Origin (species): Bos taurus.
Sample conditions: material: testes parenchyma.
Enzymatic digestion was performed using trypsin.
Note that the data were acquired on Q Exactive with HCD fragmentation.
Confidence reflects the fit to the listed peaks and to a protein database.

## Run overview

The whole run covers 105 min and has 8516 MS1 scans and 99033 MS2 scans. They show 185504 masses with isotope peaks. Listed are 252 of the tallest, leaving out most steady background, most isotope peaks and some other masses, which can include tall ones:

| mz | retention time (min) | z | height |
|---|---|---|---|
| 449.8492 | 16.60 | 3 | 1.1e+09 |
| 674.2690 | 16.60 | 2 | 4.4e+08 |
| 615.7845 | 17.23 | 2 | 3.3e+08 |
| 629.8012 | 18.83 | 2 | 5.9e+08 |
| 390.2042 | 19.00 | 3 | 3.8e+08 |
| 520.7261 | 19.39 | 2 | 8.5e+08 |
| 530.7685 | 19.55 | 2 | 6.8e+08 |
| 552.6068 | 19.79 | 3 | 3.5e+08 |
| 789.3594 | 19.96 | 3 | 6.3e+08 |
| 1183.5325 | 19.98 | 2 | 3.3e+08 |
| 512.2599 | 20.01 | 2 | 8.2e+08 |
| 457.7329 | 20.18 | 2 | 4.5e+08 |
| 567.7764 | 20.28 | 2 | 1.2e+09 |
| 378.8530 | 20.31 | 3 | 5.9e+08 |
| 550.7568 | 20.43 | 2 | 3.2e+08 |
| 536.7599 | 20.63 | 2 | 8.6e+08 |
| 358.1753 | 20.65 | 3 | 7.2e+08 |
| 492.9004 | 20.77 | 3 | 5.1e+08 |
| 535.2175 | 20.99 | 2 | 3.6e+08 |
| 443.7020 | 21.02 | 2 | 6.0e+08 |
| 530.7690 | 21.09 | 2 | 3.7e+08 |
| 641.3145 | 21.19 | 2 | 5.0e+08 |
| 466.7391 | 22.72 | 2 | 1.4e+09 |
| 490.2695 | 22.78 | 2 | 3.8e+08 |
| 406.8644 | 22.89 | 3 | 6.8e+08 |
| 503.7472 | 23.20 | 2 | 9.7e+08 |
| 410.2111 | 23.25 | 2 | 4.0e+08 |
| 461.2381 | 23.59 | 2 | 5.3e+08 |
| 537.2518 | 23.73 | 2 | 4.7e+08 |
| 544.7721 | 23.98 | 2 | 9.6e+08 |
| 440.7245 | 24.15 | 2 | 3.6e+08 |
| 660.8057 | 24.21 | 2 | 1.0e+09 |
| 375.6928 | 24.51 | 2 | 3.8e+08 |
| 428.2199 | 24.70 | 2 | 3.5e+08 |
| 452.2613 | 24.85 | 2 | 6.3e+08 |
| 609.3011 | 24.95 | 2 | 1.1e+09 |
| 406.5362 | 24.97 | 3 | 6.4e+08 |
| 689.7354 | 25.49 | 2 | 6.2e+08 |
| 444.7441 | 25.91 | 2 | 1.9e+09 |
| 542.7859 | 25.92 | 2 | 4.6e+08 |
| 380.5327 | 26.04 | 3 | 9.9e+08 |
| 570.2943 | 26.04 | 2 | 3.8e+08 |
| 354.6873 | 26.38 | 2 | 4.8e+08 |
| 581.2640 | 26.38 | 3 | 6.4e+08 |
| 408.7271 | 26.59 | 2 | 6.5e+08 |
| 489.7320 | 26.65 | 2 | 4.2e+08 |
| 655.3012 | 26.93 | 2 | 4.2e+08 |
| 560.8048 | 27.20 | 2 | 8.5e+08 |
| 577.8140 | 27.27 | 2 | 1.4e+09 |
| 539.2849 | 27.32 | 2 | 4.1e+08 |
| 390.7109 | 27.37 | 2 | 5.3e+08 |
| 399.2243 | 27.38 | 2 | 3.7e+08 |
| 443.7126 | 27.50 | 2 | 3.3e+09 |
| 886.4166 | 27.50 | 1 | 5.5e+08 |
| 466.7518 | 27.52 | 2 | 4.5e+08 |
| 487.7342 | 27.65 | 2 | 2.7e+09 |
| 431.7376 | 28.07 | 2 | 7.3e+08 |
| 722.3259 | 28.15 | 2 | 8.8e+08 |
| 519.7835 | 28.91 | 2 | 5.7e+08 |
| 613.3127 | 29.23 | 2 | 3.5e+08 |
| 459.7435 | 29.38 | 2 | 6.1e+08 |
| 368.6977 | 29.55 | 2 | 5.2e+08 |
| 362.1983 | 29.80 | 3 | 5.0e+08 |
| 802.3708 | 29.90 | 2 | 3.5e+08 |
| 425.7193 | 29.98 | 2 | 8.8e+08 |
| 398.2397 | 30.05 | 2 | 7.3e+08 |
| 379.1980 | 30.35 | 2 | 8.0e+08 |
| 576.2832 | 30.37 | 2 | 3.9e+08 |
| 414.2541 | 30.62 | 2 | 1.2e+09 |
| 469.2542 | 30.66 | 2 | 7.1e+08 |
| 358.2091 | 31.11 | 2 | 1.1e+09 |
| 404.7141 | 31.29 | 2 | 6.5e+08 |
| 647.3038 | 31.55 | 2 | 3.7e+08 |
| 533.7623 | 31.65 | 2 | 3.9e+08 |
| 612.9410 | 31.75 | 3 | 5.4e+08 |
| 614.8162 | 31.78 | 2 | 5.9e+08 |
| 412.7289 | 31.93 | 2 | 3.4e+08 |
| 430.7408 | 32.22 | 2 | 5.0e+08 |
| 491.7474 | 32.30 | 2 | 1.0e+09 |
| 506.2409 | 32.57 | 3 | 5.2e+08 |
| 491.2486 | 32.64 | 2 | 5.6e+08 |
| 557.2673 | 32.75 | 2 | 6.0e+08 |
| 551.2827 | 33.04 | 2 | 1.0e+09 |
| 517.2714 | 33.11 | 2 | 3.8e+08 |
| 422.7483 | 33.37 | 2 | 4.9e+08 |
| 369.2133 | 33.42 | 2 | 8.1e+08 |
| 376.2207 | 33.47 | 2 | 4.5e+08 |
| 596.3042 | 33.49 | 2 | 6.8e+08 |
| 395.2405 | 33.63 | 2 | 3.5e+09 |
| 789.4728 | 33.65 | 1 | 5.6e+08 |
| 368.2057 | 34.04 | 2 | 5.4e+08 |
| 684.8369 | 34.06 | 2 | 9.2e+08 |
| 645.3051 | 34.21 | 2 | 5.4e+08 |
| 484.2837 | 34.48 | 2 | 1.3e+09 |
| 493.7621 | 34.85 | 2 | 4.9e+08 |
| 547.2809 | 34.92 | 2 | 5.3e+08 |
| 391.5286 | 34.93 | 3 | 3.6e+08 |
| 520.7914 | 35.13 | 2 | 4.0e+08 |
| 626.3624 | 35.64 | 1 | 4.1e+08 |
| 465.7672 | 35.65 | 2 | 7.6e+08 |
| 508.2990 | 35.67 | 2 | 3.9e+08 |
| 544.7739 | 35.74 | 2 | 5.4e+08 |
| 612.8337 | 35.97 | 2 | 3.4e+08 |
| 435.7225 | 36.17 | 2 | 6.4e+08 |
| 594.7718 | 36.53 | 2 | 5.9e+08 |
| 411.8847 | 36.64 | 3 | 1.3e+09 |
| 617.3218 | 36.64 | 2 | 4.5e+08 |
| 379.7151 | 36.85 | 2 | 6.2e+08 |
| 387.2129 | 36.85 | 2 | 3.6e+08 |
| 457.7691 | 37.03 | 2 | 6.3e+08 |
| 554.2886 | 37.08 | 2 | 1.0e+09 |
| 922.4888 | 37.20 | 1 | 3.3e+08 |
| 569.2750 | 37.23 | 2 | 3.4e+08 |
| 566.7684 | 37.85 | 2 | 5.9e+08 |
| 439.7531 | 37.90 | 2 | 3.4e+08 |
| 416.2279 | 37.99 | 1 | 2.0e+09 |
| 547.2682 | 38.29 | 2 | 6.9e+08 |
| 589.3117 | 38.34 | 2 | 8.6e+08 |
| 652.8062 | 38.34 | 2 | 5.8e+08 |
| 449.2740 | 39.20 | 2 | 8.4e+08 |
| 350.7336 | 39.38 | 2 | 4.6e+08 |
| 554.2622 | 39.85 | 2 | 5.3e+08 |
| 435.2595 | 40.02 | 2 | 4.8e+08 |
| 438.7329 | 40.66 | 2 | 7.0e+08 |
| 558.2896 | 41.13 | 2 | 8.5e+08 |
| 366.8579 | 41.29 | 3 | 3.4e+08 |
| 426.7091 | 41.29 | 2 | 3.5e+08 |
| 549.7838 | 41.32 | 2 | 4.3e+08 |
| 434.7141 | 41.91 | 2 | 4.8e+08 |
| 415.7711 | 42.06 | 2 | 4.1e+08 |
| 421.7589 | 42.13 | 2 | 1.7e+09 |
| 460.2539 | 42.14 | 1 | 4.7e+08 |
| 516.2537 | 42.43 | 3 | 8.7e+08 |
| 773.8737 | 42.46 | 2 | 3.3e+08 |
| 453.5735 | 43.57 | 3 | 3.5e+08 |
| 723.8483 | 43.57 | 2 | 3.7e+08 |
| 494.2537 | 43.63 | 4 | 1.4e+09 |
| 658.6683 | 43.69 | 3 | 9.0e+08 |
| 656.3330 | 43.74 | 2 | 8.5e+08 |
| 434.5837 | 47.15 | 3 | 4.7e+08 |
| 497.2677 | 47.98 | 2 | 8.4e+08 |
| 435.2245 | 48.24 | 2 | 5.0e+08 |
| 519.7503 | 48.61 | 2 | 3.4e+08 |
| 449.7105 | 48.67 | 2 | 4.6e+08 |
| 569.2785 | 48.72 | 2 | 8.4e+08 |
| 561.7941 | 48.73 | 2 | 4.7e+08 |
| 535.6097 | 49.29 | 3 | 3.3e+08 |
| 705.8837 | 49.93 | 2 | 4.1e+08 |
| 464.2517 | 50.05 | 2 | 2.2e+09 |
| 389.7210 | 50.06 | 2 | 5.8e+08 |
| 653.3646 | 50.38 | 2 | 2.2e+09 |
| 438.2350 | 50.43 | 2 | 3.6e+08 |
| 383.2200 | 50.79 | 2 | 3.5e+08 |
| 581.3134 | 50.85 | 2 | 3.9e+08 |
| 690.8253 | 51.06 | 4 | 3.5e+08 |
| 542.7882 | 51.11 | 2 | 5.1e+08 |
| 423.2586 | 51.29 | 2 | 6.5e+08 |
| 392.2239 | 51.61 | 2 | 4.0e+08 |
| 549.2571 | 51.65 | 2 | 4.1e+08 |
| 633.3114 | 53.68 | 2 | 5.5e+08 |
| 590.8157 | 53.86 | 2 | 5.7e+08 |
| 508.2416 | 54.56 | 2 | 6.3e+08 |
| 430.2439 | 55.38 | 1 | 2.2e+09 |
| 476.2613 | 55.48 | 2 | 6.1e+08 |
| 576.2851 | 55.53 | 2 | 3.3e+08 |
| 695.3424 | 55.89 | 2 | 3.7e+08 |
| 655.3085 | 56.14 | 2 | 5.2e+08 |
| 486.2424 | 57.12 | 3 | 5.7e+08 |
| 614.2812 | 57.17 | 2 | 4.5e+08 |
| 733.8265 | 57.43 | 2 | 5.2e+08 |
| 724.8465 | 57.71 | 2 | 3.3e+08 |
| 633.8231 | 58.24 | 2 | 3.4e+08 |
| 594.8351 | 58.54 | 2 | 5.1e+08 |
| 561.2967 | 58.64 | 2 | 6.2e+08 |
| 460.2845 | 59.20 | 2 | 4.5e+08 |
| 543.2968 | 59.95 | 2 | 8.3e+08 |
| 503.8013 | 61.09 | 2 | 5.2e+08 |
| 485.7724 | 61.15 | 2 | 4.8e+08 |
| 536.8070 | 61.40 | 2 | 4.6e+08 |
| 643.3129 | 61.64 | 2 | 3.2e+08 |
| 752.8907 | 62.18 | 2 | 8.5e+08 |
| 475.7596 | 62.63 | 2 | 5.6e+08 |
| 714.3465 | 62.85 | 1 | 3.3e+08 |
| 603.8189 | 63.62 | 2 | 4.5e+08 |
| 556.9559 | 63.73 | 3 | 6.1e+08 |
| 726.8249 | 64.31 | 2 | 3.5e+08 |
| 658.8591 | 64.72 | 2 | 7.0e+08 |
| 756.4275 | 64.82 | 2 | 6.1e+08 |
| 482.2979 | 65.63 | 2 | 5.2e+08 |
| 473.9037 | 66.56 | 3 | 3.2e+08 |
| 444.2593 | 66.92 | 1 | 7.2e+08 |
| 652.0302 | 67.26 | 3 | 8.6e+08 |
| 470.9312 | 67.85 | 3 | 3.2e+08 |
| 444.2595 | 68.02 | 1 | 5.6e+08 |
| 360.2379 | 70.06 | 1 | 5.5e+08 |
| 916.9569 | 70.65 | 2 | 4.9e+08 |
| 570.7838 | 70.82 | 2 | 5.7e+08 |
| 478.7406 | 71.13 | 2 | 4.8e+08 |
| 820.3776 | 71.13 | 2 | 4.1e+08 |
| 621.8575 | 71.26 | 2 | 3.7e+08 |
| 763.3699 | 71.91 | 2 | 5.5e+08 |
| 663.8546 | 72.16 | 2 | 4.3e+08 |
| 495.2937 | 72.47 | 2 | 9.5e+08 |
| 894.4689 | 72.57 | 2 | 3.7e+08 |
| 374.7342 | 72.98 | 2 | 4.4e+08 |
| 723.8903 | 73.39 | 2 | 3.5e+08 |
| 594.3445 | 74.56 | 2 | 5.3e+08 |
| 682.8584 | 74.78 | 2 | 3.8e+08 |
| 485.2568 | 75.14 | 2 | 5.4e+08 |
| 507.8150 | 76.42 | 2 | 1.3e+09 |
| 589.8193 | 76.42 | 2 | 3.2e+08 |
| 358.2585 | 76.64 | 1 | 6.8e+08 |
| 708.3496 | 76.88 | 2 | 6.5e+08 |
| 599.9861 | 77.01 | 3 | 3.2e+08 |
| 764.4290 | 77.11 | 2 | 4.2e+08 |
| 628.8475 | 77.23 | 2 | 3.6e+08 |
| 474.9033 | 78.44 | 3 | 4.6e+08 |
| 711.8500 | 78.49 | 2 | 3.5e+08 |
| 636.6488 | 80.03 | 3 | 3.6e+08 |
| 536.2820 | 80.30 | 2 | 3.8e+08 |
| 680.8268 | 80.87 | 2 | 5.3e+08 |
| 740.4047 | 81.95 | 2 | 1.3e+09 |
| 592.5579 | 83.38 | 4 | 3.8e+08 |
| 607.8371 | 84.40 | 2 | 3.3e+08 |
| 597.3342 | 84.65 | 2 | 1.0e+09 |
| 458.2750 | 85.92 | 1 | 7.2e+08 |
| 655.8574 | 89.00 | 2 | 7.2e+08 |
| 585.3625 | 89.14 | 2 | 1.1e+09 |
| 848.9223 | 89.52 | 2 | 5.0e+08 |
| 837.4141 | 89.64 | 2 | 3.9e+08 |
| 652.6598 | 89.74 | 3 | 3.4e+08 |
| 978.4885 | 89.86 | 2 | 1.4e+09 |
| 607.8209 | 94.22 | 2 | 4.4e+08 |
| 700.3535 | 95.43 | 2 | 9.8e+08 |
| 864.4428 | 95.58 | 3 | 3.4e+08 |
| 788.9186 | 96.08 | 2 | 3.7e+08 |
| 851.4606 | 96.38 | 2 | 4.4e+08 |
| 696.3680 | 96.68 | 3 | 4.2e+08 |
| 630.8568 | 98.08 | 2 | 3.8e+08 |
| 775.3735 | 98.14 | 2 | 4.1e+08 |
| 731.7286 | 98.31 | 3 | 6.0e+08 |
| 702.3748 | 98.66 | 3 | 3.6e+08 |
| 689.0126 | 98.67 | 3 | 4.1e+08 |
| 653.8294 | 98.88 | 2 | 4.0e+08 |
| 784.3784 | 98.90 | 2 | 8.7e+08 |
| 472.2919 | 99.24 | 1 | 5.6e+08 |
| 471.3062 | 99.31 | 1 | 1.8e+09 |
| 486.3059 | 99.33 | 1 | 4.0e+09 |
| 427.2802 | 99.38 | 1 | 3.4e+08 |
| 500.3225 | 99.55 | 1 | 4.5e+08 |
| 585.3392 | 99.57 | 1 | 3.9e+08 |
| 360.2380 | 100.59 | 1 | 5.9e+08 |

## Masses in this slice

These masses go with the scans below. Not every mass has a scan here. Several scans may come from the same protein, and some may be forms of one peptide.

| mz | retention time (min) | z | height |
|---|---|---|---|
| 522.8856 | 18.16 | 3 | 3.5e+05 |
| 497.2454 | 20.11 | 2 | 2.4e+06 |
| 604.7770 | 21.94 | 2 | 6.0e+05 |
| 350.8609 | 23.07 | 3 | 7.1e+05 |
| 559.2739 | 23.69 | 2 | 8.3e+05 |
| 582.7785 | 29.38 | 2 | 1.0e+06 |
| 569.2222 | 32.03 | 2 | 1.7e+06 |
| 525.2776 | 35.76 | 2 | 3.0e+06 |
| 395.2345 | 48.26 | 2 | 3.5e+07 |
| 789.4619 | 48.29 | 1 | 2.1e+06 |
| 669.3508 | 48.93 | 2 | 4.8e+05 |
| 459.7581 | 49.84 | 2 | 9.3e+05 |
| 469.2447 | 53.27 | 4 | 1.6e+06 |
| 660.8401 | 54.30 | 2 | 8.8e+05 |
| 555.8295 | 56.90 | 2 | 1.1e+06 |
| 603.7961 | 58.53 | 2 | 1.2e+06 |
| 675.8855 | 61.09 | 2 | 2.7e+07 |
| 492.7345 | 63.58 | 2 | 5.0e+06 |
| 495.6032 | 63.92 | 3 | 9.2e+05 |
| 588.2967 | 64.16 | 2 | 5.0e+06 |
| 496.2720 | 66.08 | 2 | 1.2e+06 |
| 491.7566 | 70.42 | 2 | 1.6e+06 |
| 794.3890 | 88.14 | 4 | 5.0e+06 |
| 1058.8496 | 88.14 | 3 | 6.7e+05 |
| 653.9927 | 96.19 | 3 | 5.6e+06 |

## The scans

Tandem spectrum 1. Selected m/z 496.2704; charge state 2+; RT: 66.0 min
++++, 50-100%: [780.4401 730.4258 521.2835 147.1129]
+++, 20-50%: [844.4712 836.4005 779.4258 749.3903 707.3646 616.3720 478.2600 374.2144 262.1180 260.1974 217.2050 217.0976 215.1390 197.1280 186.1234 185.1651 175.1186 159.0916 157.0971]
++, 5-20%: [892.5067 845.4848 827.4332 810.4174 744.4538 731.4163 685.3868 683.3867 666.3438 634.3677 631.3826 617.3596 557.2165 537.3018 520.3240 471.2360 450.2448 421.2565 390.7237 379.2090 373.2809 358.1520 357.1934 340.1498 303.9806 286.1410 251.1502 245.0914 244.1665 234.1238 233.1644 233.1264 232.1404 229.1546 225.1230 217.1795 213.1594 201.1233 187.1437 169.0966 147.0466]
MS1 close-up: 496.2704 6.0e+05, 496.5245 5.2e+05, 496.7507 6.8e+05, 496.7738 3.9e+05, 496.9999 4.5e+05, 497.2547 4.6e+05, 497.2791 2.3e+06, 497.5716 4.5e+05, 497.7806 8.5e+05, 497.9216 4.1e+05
Top hit: FNNGWIIK (confidence 99%)
Protein: MIT domain-containing protein 1 (MITD1, E1BGA2)
Peak identities:
* 147.1129 = y1+
* 159.0916 = Imm-W
* 234.1238 = a2+
* 245.0914 = b2-NH3+
* 260.1974 = y2+
* 262.1180 = b2+
* 357.1934 = int(GWI)
* 358.1520 = b3-H2O+
* 373.2809 = y3+
* 471.2360 = int(NGWI)
* 730.4258 = y6+
* 844.4712 = y7+
Likely co-fragmented peptide: GVEWAAFGR/2 at m/z 496.75, with b2+ 157.0971, y1+ 175.1186, y2+ 232.1404, b3+ 286.1410, y3+ 379.2090, y4+ 450.2448, y5+ 521.2835, y6+ 707.3646, y7+ 836.4005

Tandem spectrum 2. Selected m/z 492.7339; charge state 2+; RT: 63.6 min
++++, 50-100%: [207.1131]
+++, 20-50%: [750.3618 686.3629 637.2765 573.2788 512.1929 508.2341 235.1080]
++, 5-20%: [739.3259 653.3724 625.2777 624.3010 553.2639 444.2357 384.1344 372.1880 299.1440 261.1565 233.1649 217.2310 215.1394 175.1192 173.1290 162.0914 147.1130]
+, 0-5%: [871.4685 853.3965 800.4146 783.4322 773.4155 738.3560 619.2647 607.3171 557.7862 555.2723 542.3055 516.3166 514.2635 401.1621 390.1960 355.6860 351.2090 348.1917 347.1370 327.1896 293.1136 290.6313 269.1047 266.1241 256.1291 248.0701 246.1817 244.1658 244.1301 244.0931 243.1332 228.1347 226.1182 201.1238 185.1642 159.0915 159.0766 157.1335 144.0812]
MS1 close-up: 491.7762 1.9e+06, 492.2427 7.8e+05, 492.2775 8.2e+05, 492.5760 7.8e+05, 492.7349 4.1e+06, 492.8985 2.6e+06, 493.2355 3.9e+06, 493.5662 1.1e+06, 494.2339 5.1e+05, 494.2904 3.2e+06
Top hit: SFIEWM(ox)R (confidence 95%)
Protein: Protein disulfide-isomerase A5 (PDIA5, Q2KIL5)
Peak identities:
* 159.0915 = Imm-W
* 175.1192 = y1+
* 207.1131 = a2+
* 215.1394 = int(IE-CO)
* 235.1080 = b2+
* 243.1332 = int(IE)
* 348.1917 = b3+
* 444.2357 = y3-CH4SO+
* 508.2341 = y3+
* 573.2788 = y4-CH4SO+
* 619.2647 = y4-H2O+
* 637.2765 = y4+
* 686.3629 = y5-CH4SO+
* 750.3618 = y5+
Likely co-fragmented peptide: DMHQILDAYENK/3 at m/z 492.90, with y1+ 147.1130, y2+ 261.1565, b3+ 384.1344, y3+ 390.1960, b4+ 512.1929, y4+ 553.2639, y5+ 624.3010, b5+ 625.2777, b6+ 738.3560, y6+ 739.3259

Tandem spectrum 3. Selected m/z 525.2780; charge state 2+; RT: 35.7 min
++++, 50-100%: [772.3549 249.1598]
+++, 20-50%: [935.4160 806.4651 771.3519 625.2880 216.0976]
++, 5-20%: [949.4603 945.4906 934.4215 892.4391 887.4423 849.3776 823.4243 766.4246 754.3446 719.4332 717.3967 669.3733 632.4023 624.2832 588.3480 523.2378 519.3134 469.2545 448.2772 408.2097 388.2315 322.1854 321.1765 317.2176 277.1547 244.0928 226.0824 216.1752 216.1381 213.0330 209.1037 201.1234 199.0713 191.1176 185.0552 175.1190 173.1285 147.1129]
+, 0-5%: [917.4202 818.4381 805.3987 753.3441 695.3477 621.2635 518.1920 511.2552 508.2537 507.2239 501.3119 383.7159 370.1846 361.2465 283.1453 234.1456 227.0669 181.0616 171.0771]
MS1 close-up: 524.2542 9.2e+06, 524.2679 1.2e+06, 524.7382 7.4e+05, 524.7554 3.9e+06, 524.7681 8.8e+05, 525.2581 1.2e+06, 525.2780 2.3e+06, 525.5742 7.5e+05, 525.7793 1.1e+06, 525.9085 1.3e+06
Top hit: NESSLASTLK (confidence 99%)
Protein: Vacuolar ATPase assembly integral membrane protein VMA21 (VMA21, A2VDK9)
Peak identities:
* 147.1129 = y1+
* 216.0976 = a2+
* 226.0824 = b2-H2O+
* 227.0669 = b2-NH3+
* 244.0928 = b2+
* 361.2465 = y3+
* 448.2772 = y4+
* 501.3119 = y5-H2O+
* 519.3134 = y5+
* 632.4023 = y6+
* 719.4332 = y7+
* 772.3549 = b8-H2O+
* 806.4651 = y8+
Likely co-fragmented peptide: IYFTDSSSK/2 at m/z 524.25, with y2+ 234.1456, b2+ 277.1547, y3+ 321.1765, y4+ 408.2097, y5+ 523.2378, y6+ 624.2832, y7+ 771.3519, y8+ 934.4215

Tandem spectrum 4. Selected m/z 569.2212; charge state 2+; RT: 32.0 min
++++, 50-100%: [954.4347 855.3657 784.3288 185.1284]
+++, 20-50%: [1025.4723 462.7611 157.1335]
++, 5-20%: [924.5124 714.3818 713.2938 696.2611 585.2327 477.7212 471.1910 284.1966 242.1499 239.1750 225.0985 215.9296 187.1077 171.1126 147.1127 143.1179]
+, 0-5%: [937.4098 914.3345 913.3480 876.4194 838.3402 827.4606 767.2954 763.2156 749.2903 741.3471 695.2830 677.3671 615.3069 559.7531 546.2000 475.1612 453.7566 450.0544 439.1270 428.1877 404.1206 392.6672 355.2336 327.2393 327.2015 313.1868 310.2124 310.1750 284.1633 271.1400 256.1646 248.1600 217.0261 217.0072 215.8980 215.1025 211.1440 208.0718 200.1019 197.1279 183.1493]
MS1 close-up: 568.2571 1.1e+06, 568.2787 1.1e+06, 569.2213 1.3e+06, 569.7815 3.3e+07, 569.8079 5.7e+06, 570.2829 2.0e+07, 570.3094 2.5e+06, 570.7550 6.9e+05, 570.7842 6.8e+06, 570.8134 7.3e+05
Top hit: no peptide assigned

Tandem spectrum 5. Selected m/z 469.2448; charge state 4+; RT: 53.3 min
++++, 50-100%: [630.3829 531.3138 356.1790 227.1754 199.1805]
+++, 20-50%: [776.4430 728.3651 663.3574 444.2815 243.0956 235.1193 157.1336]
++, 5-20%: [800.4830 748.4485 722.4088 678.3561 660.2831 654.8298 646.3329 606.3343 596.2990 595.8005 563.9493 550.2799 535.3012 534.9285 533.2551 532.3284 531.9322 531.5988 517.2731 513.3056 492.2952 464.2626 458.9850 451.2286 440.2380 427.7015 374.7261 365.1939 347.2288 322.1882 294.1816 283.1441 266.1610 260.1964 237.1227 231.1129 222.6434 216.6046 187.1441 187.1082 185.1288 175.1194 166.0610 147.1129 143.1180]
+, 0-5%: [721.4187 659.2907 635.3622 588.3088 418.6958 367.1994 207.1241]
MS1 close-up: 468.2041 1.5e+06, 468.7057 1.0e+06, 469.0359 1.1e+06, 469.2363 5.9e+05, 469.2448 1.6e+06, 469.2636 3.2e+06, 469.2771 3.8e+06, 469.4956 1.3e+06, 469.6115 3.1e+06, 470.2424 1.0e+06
Top hit: AIPHFTAAADAFKDDRK (confidence 90%)
Protein: Protein disulfide-isomerase A5 (PDIA5, Q2KIL5)
Peak identities:
* 147.1129 = y1+
* 157.1336 = a2+
* 185.1288 = b2+
* 440.2380 = y7++
* 531.5988 = y14+++
* 531.9322 = y14+++ iso1
* 563.9493 = y15+++
* 654.8298 = y12++
* 728.3651 = y13++
Likely co-fragmented peptide: LNHVAAGLVSPSLK/3 at m/z 469.28, with y2+ 260.1964, y3+ 347.2288, b3+ 365.1939, y4+ 444.2815, b4+ 464.2626, y5+ 531.3138, b5+ 535.3012, b6+ 606.3343, y6+ 630.3829, b7+ 663.3574, b8+ 776.4430, y8+ 800.4830

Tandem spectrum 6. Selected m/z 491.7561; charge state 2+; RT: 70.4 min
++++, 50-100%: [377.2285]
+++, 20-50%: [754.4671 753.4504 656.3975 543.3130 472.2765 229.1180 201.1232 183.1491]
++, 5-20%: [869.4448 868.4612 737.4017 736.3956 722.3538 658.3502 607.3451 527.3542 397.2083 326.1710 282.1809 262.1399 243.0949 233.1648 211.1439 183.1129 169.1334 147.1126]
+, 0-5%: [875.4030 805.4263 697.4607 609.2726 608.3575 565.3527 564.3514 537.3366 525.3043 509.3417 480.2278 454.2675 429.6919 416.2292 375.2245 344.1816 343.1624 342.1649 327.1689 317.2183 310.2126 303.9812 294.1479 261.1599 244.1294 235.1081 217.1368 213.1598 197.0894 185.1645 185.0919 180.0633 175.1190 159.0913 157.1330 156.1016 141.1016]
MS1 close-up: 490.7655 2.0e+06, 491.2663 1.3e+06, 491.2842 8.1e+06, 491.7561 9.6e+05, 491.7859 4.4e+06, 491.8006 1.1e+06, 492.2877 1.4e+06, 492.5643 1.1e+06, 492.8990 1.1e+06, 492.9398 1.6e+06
Top hit: IFIEWM(ox)K (confidence 90%)
Protein: Propionate--CoA ligase (ACSS2, A0A3Q1MB37)
Peak identities:
* 147.1126 = y1+
* 159.0913 = Imm-W
* 233.1648 = a2+
* 261.1599 = b2+
* 294.1479 = y2+
* 416.2292 = y3-CH4SO+
* 480.2278 = y3+
* 609.2726 = y4+
* 722.3538 = y5+
* 805.4263 = y6-CH4SO+
Likely co-fragmented peptide: IDPLAPLDK/2 at m/z 491.28, with b2+ 229.1180, y2+ 262.1399, b3+ 326.1710, y3+ 375.2245, y4+ 472.2765, y5+ 543.3130, b6+ 607.3451, y6+ 656.3975, y7+ 753.4504

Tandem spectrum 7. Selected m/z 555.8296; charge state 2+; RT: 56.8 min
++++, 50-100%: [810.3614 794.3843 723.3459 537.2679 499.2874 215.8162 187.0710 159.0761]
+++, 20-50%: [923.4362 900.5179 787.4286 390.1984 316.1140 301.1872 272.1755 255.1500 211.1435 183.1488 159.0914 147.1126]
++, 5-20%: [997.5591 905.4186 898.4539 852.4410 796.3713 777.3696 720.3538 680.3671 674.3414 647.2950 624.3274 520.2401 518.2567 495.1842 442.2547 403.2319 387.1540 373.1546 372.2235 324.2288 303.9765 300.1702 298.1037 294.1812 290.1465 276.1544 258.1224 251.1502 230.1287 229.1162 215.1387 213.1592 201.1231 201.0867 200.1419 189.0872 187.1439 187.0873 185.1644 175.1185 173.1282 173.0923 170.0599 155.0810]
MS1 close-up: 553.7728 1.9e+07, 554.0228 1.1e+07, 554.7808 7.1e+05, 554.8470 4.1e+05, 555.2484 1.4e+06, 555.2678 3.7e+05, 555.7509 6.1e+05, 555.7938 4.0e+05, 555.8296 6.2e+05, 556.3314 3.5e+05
Top hit: LPLLQEAQAK (confidence 99%)
Protein: 5'-nucleotidase domain containing 3 (NT5DC3, F1MYW0)
Peak identities:
* 147.1126 = y1+
* 183.1488 = a2+
* 201.1231 = y2-NH3+
* 211.1435 = b2+
* 324.2288 = b3+
* 442.2547 = y8-NH3++
* 499.2874 = y9++
* 674.3414 = y6+
* 787.4286 = y7+
* 900.5179 = y8+
* 997.5591 = y9+

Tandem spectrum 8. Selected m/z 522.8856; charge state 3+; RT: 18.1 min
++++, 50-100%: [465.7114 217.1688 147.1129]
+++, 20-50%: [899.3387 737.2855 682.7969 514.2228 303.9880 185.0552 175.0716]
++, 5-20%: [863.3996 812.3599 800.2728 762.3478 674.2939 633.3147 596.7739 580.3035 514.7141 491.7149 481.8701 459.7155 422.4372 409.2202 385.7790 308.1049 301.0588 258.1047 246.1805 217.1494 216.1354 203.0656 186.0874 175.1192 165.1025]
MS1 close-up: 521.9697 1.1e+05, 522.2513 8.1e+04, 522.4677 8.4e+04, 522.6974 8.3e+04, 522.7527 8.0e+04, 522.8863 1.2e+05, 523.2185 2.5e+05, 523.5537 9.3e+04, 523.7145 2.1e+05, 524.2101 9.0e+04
Top hit: DSGDNSQTESHSFR (confidence 99%)
Protein: Phosphodiesterase (PDE8B, A0A3Q1M5L1)
Peak identities:
* 175.0716 = a2+
* 175.1192 = y1+
* 185.0552 = b2-H2O+
* 203.0656 = b2+
* 409.2202 = y3+
* 596.7739 = y10++
* 633.3147 = y5+
* 674.2939 = y12-NH3++
* 682.7969 = y12++
* 762.3478 = y6+
* 863.3996 = y7+

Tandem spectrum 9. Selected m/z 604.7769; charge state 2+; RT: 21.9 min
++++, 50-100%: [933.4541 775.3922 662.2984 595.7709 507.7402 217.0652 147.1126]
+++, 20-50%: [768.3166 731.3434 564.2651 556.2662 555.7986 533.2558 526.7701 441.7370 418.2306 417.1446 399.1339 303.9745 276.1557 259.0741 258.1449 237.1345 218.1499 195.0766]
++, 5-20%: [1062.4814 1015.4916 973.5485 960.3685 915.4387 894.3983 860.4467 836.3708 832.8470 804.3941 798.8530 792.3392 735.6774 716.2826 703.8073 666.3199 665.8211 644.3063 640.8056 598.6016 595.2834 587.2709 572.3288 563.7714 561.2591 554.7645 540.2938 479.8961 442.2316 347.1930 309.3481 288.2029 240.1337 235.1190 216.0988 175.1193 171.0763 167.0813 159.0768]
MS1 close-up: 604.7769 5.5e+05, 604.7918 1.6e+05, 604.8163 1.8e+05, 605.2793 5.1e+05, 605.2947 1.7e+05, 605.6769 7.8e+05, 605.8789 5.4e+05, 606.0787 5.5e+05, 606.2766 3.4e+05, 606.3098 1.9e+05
Top hit: QM(ox)GTLEDAEAK (confidence 99%)
Protein: AT-hook containing transcription factor 1 (AHCTF1, A0ABI0NZI5)
Peak identities:
* 147.1126 = y1+
* 218.1499 = y2+
* 259.0741 = b2-NH3+
* 347.1930 = y3+
* 417.1446 = b4-NH3+
* 418.2306 = y4+
* 533.2558 = y5+
* 595.7709 = precursor-H2O++
* 662.2984 = y6+
* 775.3922 = y7+
* 915.4387 = y9-H2O+
* 933.4541 = y9+
* 1062.4814 = y10-H2O+

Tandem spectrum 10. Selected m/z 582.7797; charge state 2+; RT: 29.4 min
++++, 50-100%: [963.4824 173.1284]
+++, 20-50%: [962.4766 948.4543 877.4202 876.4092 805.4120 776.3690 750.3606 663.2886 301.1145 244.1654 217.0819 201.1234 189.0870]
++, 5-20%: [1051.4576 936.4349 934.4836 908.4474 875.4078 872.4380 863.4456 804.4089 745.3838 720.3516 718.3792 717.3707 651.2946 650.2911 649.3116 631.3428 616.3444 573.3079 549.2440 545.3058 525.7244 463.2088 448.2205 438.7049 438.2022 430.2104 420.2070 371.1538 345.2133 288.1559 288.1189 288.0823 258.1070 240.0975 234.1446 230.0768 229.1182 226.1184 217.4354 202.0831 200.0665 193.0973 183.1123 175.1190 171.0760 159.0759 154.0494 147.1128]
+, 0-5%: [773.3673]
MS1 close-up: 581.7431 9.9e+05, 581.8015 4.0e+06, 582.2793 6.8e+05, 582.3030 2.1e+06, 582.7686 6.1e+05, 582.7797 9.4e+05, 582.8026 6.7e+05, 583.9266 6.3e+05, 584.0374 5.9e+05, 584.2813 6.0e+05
Top hit: LDSEM(ox)DITPK (confidence 90%)
Protein: Myoferlin (MYOF, F1N3I4)
Peak identities:
* 147.1128 = y1+
* 201.1234 = a2+
* 229.1182 = b2+
* 244.1654 = y2+
* 288.1559 = a3+
* 345.2133 = y3+
* 872.4380 = y8-CH4SO+
* 936.4349 = y8+
* 1051.4576 = y9+

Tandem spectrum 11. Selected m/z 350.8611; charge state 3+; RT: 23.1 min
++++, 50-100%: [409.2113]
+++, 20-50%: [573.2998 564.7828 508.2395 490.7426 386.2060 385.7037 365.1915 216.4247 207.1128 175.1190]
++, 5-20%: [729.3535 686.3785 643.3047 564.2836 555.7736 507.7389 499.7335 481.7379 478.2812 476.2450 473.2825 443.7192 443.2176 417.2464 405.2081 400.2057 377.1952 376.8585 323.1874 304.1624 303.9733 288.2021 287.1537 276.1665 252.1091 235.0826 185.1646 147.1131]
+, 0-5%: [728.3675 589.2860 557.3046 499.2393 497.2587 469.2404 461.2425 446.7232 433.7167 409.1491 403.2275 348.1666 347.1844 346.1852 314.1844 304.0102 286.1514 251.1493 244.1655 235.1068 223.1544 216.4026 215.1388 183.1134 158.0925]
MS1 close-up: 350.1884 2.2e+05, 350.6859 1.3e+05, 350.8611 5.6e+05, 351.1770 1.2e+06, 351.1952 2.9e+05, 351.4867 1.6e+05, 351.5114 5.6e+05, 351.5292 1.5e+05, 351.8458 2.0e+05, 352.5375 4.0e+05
Top hit: INHLPAETR (confidence 99%)
Protein: BRCA1-associated protein (BRAP, A0AAA9RVS2)
Peak identities:
* 158.0925 = y1-NH3+
* 175.1190 = y1+
* 276.1665 = y2+
* 287.1537 = y5++
* 347.1844 = b3-H2O+
* 348.1666 = b3-NH3+
* 365.1915 = b3+
* 405.2081 = y3+
* 461.2425 = b4-NH3+
* 469.2404 = y8++
* 476.2450 = y4+
* 478.2812 = b4+
* 573.2998 = y5+
* 686.3785 = y6+

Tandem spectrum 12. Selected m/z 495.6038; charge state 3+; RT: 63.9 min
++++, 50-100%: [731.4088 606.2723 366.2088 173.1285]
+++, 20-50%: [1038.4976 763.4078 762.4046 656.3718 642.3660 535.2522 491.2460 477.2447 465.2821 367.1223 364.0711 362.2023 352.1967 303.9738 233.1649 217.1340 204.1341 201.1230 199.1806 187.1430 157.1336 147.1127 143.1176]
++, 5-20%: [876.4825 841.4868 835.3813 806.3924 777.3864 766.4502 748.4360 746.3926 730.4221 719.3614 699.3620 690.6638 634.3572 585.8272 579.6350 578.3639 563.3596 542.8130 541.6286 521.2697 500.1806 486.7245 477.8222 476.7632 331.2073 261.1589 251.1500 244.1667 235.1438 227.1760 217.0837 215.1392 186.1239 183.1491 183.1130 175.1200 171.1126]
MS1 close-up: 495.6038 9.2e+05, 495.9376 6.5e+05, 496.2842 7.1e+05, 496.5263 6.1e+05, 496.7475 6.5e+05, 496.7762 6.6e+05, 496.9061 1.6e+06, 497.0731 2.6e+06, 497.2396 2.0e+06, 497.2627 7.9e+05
Top hit: TIHLLTSLDEGTGK (confidence 99%)
Protein: MIT domain-containing protein 1 (MITD1, E1BGA2)
Peak identities:
* 147.1127 = y1+
* 186.1239 = y2-H2O+
* 187.1430 = a2+
* 204.1341 = y2+
* 215.1392 = b2+
* 331.2073 = b6-H2O++
* 352.1967 = b3+
* 362.2023 = y4+
* 465.2821 = b4+
* 491.2460 = y5+
* 578.3639 = b5+
* 606.2723 = y6+
* 719.3614 = y7+
* 748.4360 = b7-H2O+
* 766.4502 = b7+
* 806.3924 = y8+

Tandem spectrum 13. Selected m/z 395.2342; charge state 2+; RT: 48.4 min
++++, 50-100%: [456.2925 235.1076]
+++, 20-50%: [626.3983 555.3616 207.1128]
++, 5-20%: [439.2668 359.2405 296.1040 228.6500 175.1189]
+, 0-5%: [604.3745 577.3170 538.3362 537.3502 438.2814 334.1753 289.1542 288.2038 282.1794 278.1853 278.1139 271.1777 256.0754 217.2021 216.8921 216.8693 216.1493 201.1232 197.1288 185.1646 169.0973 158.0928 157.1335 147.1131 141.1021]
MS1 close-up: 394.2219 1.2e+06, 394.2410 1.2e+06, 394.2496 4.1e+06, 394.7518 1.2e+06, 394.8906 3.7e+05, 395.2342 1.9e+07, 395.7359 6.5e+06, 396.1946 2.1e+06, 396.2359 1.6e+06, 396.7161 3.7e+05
Top hit: YAVPALR (confidence 99%)
Protein: Protein disulfide-isomerase A5 (PDIA5, Q2KIL5)
Peak identities:
* 141.1021 = int(PA-CO)
* 158.0928 = y1-NH3+
* 169.0973 = int(PA)
* 175.1189 = y1+
* 197.1288 = int(VP)
* 207.1128 = a2+
* 228.6500 = y4++
* 235.1076 = b2+
* 271.1777 = y2-NH3+
* 278.1853 = y5++
* 282.1794 = int(PAL)
* 288.2038 = y2+
* 334.1753 = b3+
* 359.2405 = y3+
* 438.2814 = y4-H2O+
* 439.2668 = y4-NH3+
* 456.2925 = y4+
* 538.3362 = y5-NH3+
* 555.3616 = y5+
* 626.3983 = y6+

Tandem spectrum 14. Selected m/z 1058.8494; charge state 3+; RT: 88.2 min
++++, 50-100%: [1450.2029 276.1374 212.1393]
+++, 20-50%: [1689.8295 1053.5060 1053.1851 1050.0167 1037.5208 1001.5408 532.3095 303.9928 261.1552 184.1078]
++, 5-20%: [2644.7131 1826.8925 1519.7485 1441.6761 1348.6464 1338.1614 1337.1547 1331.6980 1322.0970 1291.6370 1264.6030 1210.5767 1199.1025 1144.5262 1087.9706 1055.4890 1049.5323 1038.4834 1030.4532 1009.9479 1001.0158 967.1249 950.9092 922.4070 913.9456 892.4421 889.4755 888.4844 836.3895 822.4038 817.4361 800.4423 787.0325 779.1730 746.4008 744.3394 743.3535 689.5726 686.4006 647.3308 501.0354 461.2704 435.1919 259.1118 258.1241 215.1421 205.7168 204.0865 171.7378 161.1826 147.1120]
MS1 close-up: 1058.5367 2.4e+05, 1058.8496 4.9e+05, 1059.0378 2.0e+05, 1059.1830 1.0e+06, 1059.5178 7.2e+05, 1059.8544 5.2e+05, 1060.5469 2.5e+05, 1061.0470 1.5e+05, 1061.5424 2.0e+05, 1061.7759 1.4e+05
Top hit: M(ox)KPEFESAAEVLHGEGDSSGVLAAVDATVNK (confidence 99%)
Protein: Protein disulfide-isomerase A5 (PDIA5, Q2KIL5)
Peak identities:
* 147.1120 = y1+
* 212.1393 = b2-CH4SO+
* 258.1241 = b2-H2O+
* 259.1118 = b2-NH3+
* 261.1552 = y2+
* 276.1374 = b2+
* 461.2704 = y4+
* 532.3095 = y5+
* 647.3308 = y6+
* 743.3535 = b13++
* 746.4008 = y7+
* 817.4361 = y8+
* 836.3895 = b15++
* 888.4844 = y9+
* 913.9456 = y19++
* 922.4070 = b17++
* 1053.1851 = precursor-NH3+++
* 1199.1025 = y25++
* 1264.6030 = b25++
* 1322.0970 = b26++
* 1331.6980 = y14+
* 1337.1547 = y27++
* 1348.6464 = b12+
* 1441.6761 = y29-NH3++
* 1450.2029 = y29++
* 1689.8295 = y18+
* 1826.8925 = y19+

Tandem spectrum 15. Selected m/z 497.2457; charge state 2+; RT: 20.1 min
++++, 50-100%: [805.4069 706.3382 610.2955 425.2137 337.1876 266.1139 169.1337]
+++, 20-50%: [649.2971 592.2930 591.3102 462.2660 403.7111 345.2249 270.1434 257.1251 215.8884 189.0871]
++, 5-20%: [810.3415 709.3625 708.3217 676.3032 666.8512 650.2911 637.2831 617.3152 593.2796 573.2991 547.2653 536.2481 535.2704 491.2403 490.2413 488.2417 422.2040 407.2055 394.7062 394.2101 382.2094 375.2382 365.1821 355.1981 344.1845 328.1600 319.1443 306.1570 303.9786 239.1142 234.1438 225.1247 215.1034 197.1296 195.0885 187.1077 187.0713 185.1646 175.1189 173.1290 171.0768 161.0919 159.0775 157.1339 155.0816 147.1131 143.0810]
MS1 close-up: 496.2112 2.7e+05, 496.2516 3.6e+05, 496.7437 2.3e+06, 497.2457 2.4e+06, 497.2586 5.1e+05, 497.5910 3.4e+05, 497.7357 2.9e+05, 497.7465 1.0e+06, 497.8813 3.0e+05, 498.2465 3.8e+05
Top hit: STVDESVTR (confidence 98%)
Protein: Active regulator of SIRT1 (RPS19BP1, A6H7J2)
Peak identities:
* 161.0919 = a2+
* 171.0768 = b2-H2O+
* 175.1189 = y1+
* 189.0871 = b2+
* 270.1434 = b3-H2O+
* 375.2382 = y3+
* 462.2660 = y4+
* 488.2417 = precursor-H2O++
* 573.2991 = y5-H2O+
* 591.3102 = y5+
* 706.3382 = y6+
* 805.4069 = y7+
Likely co-fragmented peptide: EGPVGQPAHT/2 at m/z 496.74, with b2+ 187.0713, y2+ 257.1251, y3+ 328.1600, y4+ 425.2137, y6+ 610.2955, y7+ 709.3625

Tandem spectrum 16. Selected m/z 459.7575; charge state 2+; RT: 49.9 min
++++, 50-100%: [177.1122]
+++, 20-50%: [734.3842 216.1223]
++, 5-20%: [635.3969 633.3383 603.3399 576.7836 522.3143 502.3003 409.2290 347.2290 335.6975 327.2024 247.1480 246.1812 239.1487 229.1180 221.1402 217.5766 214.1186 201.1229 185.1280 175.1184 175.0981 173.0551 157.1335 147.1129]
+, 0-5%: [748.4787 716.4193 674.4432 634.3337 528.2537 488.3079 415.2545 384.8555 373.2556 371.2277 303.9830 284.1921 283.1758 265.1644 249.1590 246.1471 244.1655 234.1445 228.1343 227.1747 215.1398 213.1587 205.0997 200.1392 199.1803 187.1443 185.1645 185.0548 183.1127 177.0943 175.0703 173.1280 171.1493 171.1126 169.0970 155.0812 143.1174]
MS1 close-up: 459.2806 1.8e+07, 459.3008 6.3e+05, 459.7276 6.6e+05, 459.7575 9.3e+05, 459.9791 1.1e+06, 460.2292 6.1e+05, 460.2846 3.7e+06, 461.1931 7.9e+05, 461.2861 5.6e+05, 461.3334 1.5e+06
Top hit: ALTMEVVR (confidence 99%)
Protein: NF-kappa-B inhibitor alpha (NFKBIA, Q8WNW7)
Peak identities:
* 157.1335 = a2+
* 175.1184 = y1+
* 185.1280 = b2+
* 373.2556 = y3+
* 502.3003 = y4+
* 633.3383 = y5+
* 734.3842 = y6+

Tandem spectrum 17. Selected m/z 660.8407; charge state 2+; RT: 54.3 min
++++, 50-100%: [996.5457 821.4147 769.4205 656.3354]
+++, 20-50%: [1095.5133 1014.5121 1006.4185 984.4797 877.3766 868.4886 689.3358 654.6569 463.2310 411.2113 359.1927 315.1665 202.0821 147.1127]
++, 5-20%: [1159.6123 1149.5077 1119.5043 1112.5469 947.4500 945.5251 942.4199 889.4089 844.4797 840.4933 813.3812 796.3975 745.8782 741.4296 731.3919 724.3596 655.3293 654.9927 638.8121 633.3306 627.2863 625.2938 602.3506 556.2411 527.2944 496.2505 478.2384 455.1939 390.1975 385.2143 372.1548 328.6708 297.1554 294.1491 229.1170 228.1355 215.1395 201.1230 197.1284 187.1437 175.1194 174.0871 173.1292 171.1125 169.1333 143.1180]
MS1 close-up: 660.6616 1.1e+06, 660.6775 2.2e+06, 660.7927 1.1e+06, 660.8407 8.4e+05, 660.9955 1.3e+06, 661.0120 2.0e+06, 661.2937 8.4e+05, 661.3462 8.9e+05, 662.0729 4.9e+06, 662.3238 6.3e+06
Top hit: VEM(ox)TLEVLNEK (confidence 90%)
Protein: Myoferlin (MYOF, F1N3I4)
Peak identities:
* 147.1127 = y1+
* 201.1230 = a2+
* 229.1170 = b2+
* 390.1975 = y3+
* 602.3506 = y5+
* 655.3293 = b6-CH4SO+
* 731.3919 = y6+
* 844.4797 = y7+
* 945.5251 = y8+
Likely co-fragmented peptide: RELQELVQYPVEHPDK/3 at m/z 660.68, with y3+ 359.1927, y4+ 496.2505, b4+ 527.2944, y5+ 625.2938, b5+ 656.3354, y6+ 724.3596, b6+ 769.4205, y7+ 821.4147, b7+ 868.4886, y8+ 984.4797, b8+ 996.5457, b9+ 1159.6123

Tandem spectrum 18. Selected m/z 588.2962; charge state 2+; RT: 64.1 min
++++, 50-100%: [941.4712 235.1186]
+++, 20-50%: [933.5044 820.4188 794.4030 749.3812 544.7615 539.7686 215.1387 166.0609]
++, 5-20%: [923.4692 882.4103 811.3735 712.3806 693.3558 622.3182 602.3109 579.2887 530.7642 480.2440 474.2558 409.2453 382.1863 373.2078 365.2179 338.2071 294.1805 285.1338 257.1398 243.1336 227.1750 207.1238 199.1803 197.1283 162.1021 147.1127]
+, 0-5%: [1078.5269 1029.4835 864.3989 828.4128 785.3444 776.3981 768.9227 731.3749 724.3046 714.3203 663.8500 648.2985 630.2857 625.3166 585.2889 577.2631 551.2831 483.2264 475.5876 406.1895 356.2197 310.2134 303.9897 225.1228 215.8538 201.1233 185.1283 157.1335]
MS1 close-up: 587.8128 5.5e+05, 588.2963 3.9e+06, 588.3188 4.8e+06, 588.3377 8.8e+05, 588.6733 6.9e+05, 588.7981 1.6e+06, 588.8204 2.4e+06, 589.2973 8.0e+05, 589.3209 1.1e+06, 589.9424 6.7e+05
Top hit: PHFTAAADAFK (confidence 99%)
Protein: Protein disulfide-isomerase A5 (PDIA5, Q2KIL5)
Peak identities:
* 147.1127 = y1+
* 207.1238 = a2+
* 235.1186 = b2+
* 257.1398 = int(HF-CO)
* 285.1338 = int(HF)
* 294.1805 = y2+
* 365.2179 = y3+
* 382.1863 = b3+
* 406.1895 = b8++
* 480.2440 = y4+
* 530.7642 = y10-H2O++
* 539.7686 = y10++
* 551.2831 = y5+
* 579.2887 = precursor-H2O++
* 622.3182 = y6+
* 693.3558 = y7+
* 776.3981 = y8-H2O+
* 794.4030 = y8+
* 811.3735 = b8+
* 864.3989 = b9-H2O+
* 882.4103 = b9+
* 923.4692 = y9-H2O+
* 941.4712 = y9+
* 1029.4835 = b10+
* 1078.5269 = y10+

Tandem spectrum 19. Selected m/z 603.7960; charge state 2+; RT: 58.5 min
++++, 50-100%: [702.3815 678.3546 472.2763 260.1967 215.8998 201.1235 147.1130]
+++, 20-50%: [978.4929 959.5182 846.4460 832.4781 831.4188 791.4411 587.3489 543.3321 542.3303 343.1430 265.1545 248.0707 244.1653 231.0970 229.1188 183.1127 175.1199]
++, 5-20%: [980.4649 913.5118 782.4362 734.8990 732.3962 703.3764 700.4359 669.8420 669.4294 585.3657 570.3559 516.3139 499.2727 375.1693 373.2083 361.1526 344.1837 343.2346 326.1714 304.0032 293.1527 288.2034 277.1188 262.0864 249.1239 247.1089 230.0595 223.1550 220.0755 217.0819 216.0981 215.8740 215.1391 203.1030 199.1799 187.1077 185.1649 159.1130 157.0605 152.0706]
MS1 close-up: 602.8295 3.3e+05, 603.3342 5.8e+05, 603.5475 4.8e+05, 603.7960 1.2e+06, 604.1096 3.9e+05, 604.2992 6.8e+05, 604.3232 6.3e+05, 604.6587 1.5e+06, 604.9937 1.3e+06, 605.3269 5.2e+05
Top hit: C(cam)SLNM(ox)IPDLK (confidence 99%)
Protein: Myoferlin (MYOF, F1N3I4)
Peak identities:
* 147.1130 = y1+
* 220.0755 = a2+
* 230.0595 = b2-H2O+
* 248.0707 = b2+
* 260.1967 = y2+
* 326.1714 = int(IPD)
* 343.1430 = b3-H2O+
* 361.1526 = b3+
* 375.1693 = int(LNM(ox))
* 472.2763 = y4+
* 585.3657 = y5+
* 732.3962 = y6+
* 782.4362 = y7-CH4SO+
* 846.4460 = y7+
* 959.5182 = y8+

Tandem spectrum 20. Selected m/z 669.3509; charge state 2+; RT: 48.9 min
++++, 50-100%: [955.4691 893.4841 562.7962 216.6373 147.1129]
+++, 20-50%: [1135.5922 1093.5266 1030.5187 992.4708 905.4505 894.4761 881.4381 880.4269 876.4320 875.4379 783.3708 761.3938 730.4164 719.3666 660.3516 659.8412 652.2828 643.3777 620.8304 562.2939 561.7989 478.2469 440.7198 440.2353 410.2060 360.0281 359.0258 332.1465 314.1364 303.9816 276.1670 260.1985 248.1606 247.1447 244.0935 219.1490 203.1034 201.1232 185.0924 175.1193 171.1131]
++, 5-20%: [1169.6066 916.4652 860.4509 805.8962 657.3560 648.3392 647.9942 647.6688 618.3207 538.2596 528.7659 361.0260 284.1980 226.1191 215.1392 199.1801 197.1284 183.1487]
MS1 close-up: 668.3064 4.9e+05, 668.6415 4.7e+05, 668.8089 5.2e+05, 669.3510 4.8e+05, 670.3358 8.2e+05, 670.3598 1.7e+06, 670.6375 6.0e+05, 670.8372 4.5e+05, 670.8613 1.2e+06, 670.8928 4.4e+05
Top hit: TTELYSPQLGTK (confidence 99%)
Protein: Phosphodiesterase (PDE8B, A0A3Q1M5L1)
Peak identities:
* 147.1129 = y1+
* 185.0924 = b2-H2O+
* 203.1034 = b2+
* 248.1606 = y2+
* 314.1364 = b3-H2O+
* 332.1465 = b3+
* 643.3777 = y6+
* 660.3516 = precursor-H2O++
* 730.4164 = y7+
* 893.4841 = y8+
* 1135.5922 = y10+

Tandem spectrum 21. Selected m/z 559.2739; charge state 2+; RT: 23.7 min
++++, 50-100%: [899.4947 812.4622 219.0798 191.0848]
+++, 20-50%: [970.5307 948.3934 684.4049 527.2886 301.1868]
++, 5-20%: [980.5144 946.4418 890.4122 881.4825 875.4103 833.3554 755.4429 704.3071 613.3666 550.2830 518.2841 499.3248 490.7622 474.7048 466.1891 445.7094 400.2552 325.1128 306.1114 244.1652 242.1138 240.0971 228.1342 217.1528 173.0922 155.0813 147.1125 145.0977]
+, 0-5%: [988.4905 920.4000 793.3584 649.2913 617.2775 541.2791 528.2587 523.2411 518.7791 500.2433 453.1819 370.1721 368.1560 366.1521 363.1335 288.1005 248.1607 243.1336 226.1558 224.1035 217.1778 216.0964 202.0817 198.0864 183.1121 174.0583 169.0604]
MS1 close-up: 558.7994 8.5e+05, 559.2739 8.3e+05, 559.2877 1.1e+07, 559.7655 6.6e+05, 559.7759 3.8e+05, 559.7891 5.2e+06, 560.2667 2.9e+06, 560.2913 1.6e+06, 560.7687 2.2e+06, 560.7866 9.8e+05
Top hit: none found

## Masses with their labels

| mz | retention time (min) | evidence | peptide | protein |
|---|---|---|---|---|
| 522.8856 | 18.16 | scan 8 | DSGDNSQTESHSFR | PDE8B |
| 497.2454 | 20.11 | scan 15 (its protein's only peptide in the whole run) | STVDESVTR | RPS19BP1 (rests on one peptide) |
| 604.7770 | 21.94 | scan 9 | QM(ox)GTLEDAEAK | AHCTF1 |
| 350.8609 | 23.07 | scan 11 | INHLPAETR | BRAP |
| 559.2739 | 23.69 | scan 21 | no label | - |
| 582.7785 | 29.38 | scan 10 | LDSEM(ox)DITPK | MYOF |
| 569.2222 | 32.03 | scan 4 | no label | - |
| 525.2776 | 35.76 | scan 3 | NESSLASTLK | VMA21 |
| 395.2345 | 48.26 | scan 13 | YAVPALR | PDIA5 |
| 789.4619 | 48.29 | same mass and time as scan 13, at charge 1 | YAVPALR | PDIA5 |
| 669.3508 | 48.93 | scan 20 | TTELYSPQLGTK | PDE8B |
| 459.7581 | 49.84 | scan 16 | ALTMEVVR | NFKBIA |
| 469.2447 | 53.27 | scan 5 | AIPHFTAAADAFKDDRK | PDIA5 |
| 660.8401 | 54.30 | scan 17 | VEM(ox)TLEVLNEK | MYOF |
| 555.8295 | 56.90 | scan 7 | LPLLQEAQAK | NT5DC3 |
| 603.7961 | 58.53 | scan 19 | C(cam)SLNM(ox)IPDLK | MYOF |
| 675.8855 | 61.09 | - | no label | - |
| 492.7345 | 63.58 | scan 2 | SFIEWM(ox)R | PDIA5 |
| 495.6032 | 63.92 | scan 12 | TIHLLTSLDEGTGK | MITD1 |
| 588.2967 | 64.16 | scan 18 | PHFTAAADAFK | PDIA5 |
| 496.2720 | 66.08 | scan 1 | FNNGWIIK | MITD1 |
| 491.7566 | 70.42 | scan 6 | IFIEWM(ox)K | ACSS2 |
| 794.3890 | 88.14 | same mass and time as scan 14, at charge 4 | M(ox)KPEFESAAEVLHGEGDSSGVLAAVDATVNK | PDIA5 |
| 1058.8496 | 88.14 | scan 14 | M(ox)KPEFESAAEVLHGEGDSSGVLAAVDATVNK | PDIA5 |
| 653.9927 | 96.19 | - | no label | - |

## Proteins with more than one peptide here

- Scans 1 and 12: 2 peptides of MIT domain-containing protein 1 (MITD1, E1BGA2). These scans cover residues 150-163 and 198-205 of its 248 residues.
- Scans 2, 5, 13, 14 and 18: 5 peptides of Protein disulfide-isomerase A5 (PDIA5, Q2KIL5). These scans cover residues 313-343, 366-372, 376-382 and 434-450 of its 521 residues.
- Scans 8 and 20: 2 peptides of Phosphodiesterase (PDE8B, A0A3Q1M5L1). These scans cover residues 396-409 and 484-495 of its 885 residues.
- Scans 10, 17 and 19: 3 peptides of Myoferlin (MYOF, F1N3I4). These scans cover residues 1237-1246, 1903-1912 and 1950-1960 of its 2045 residues.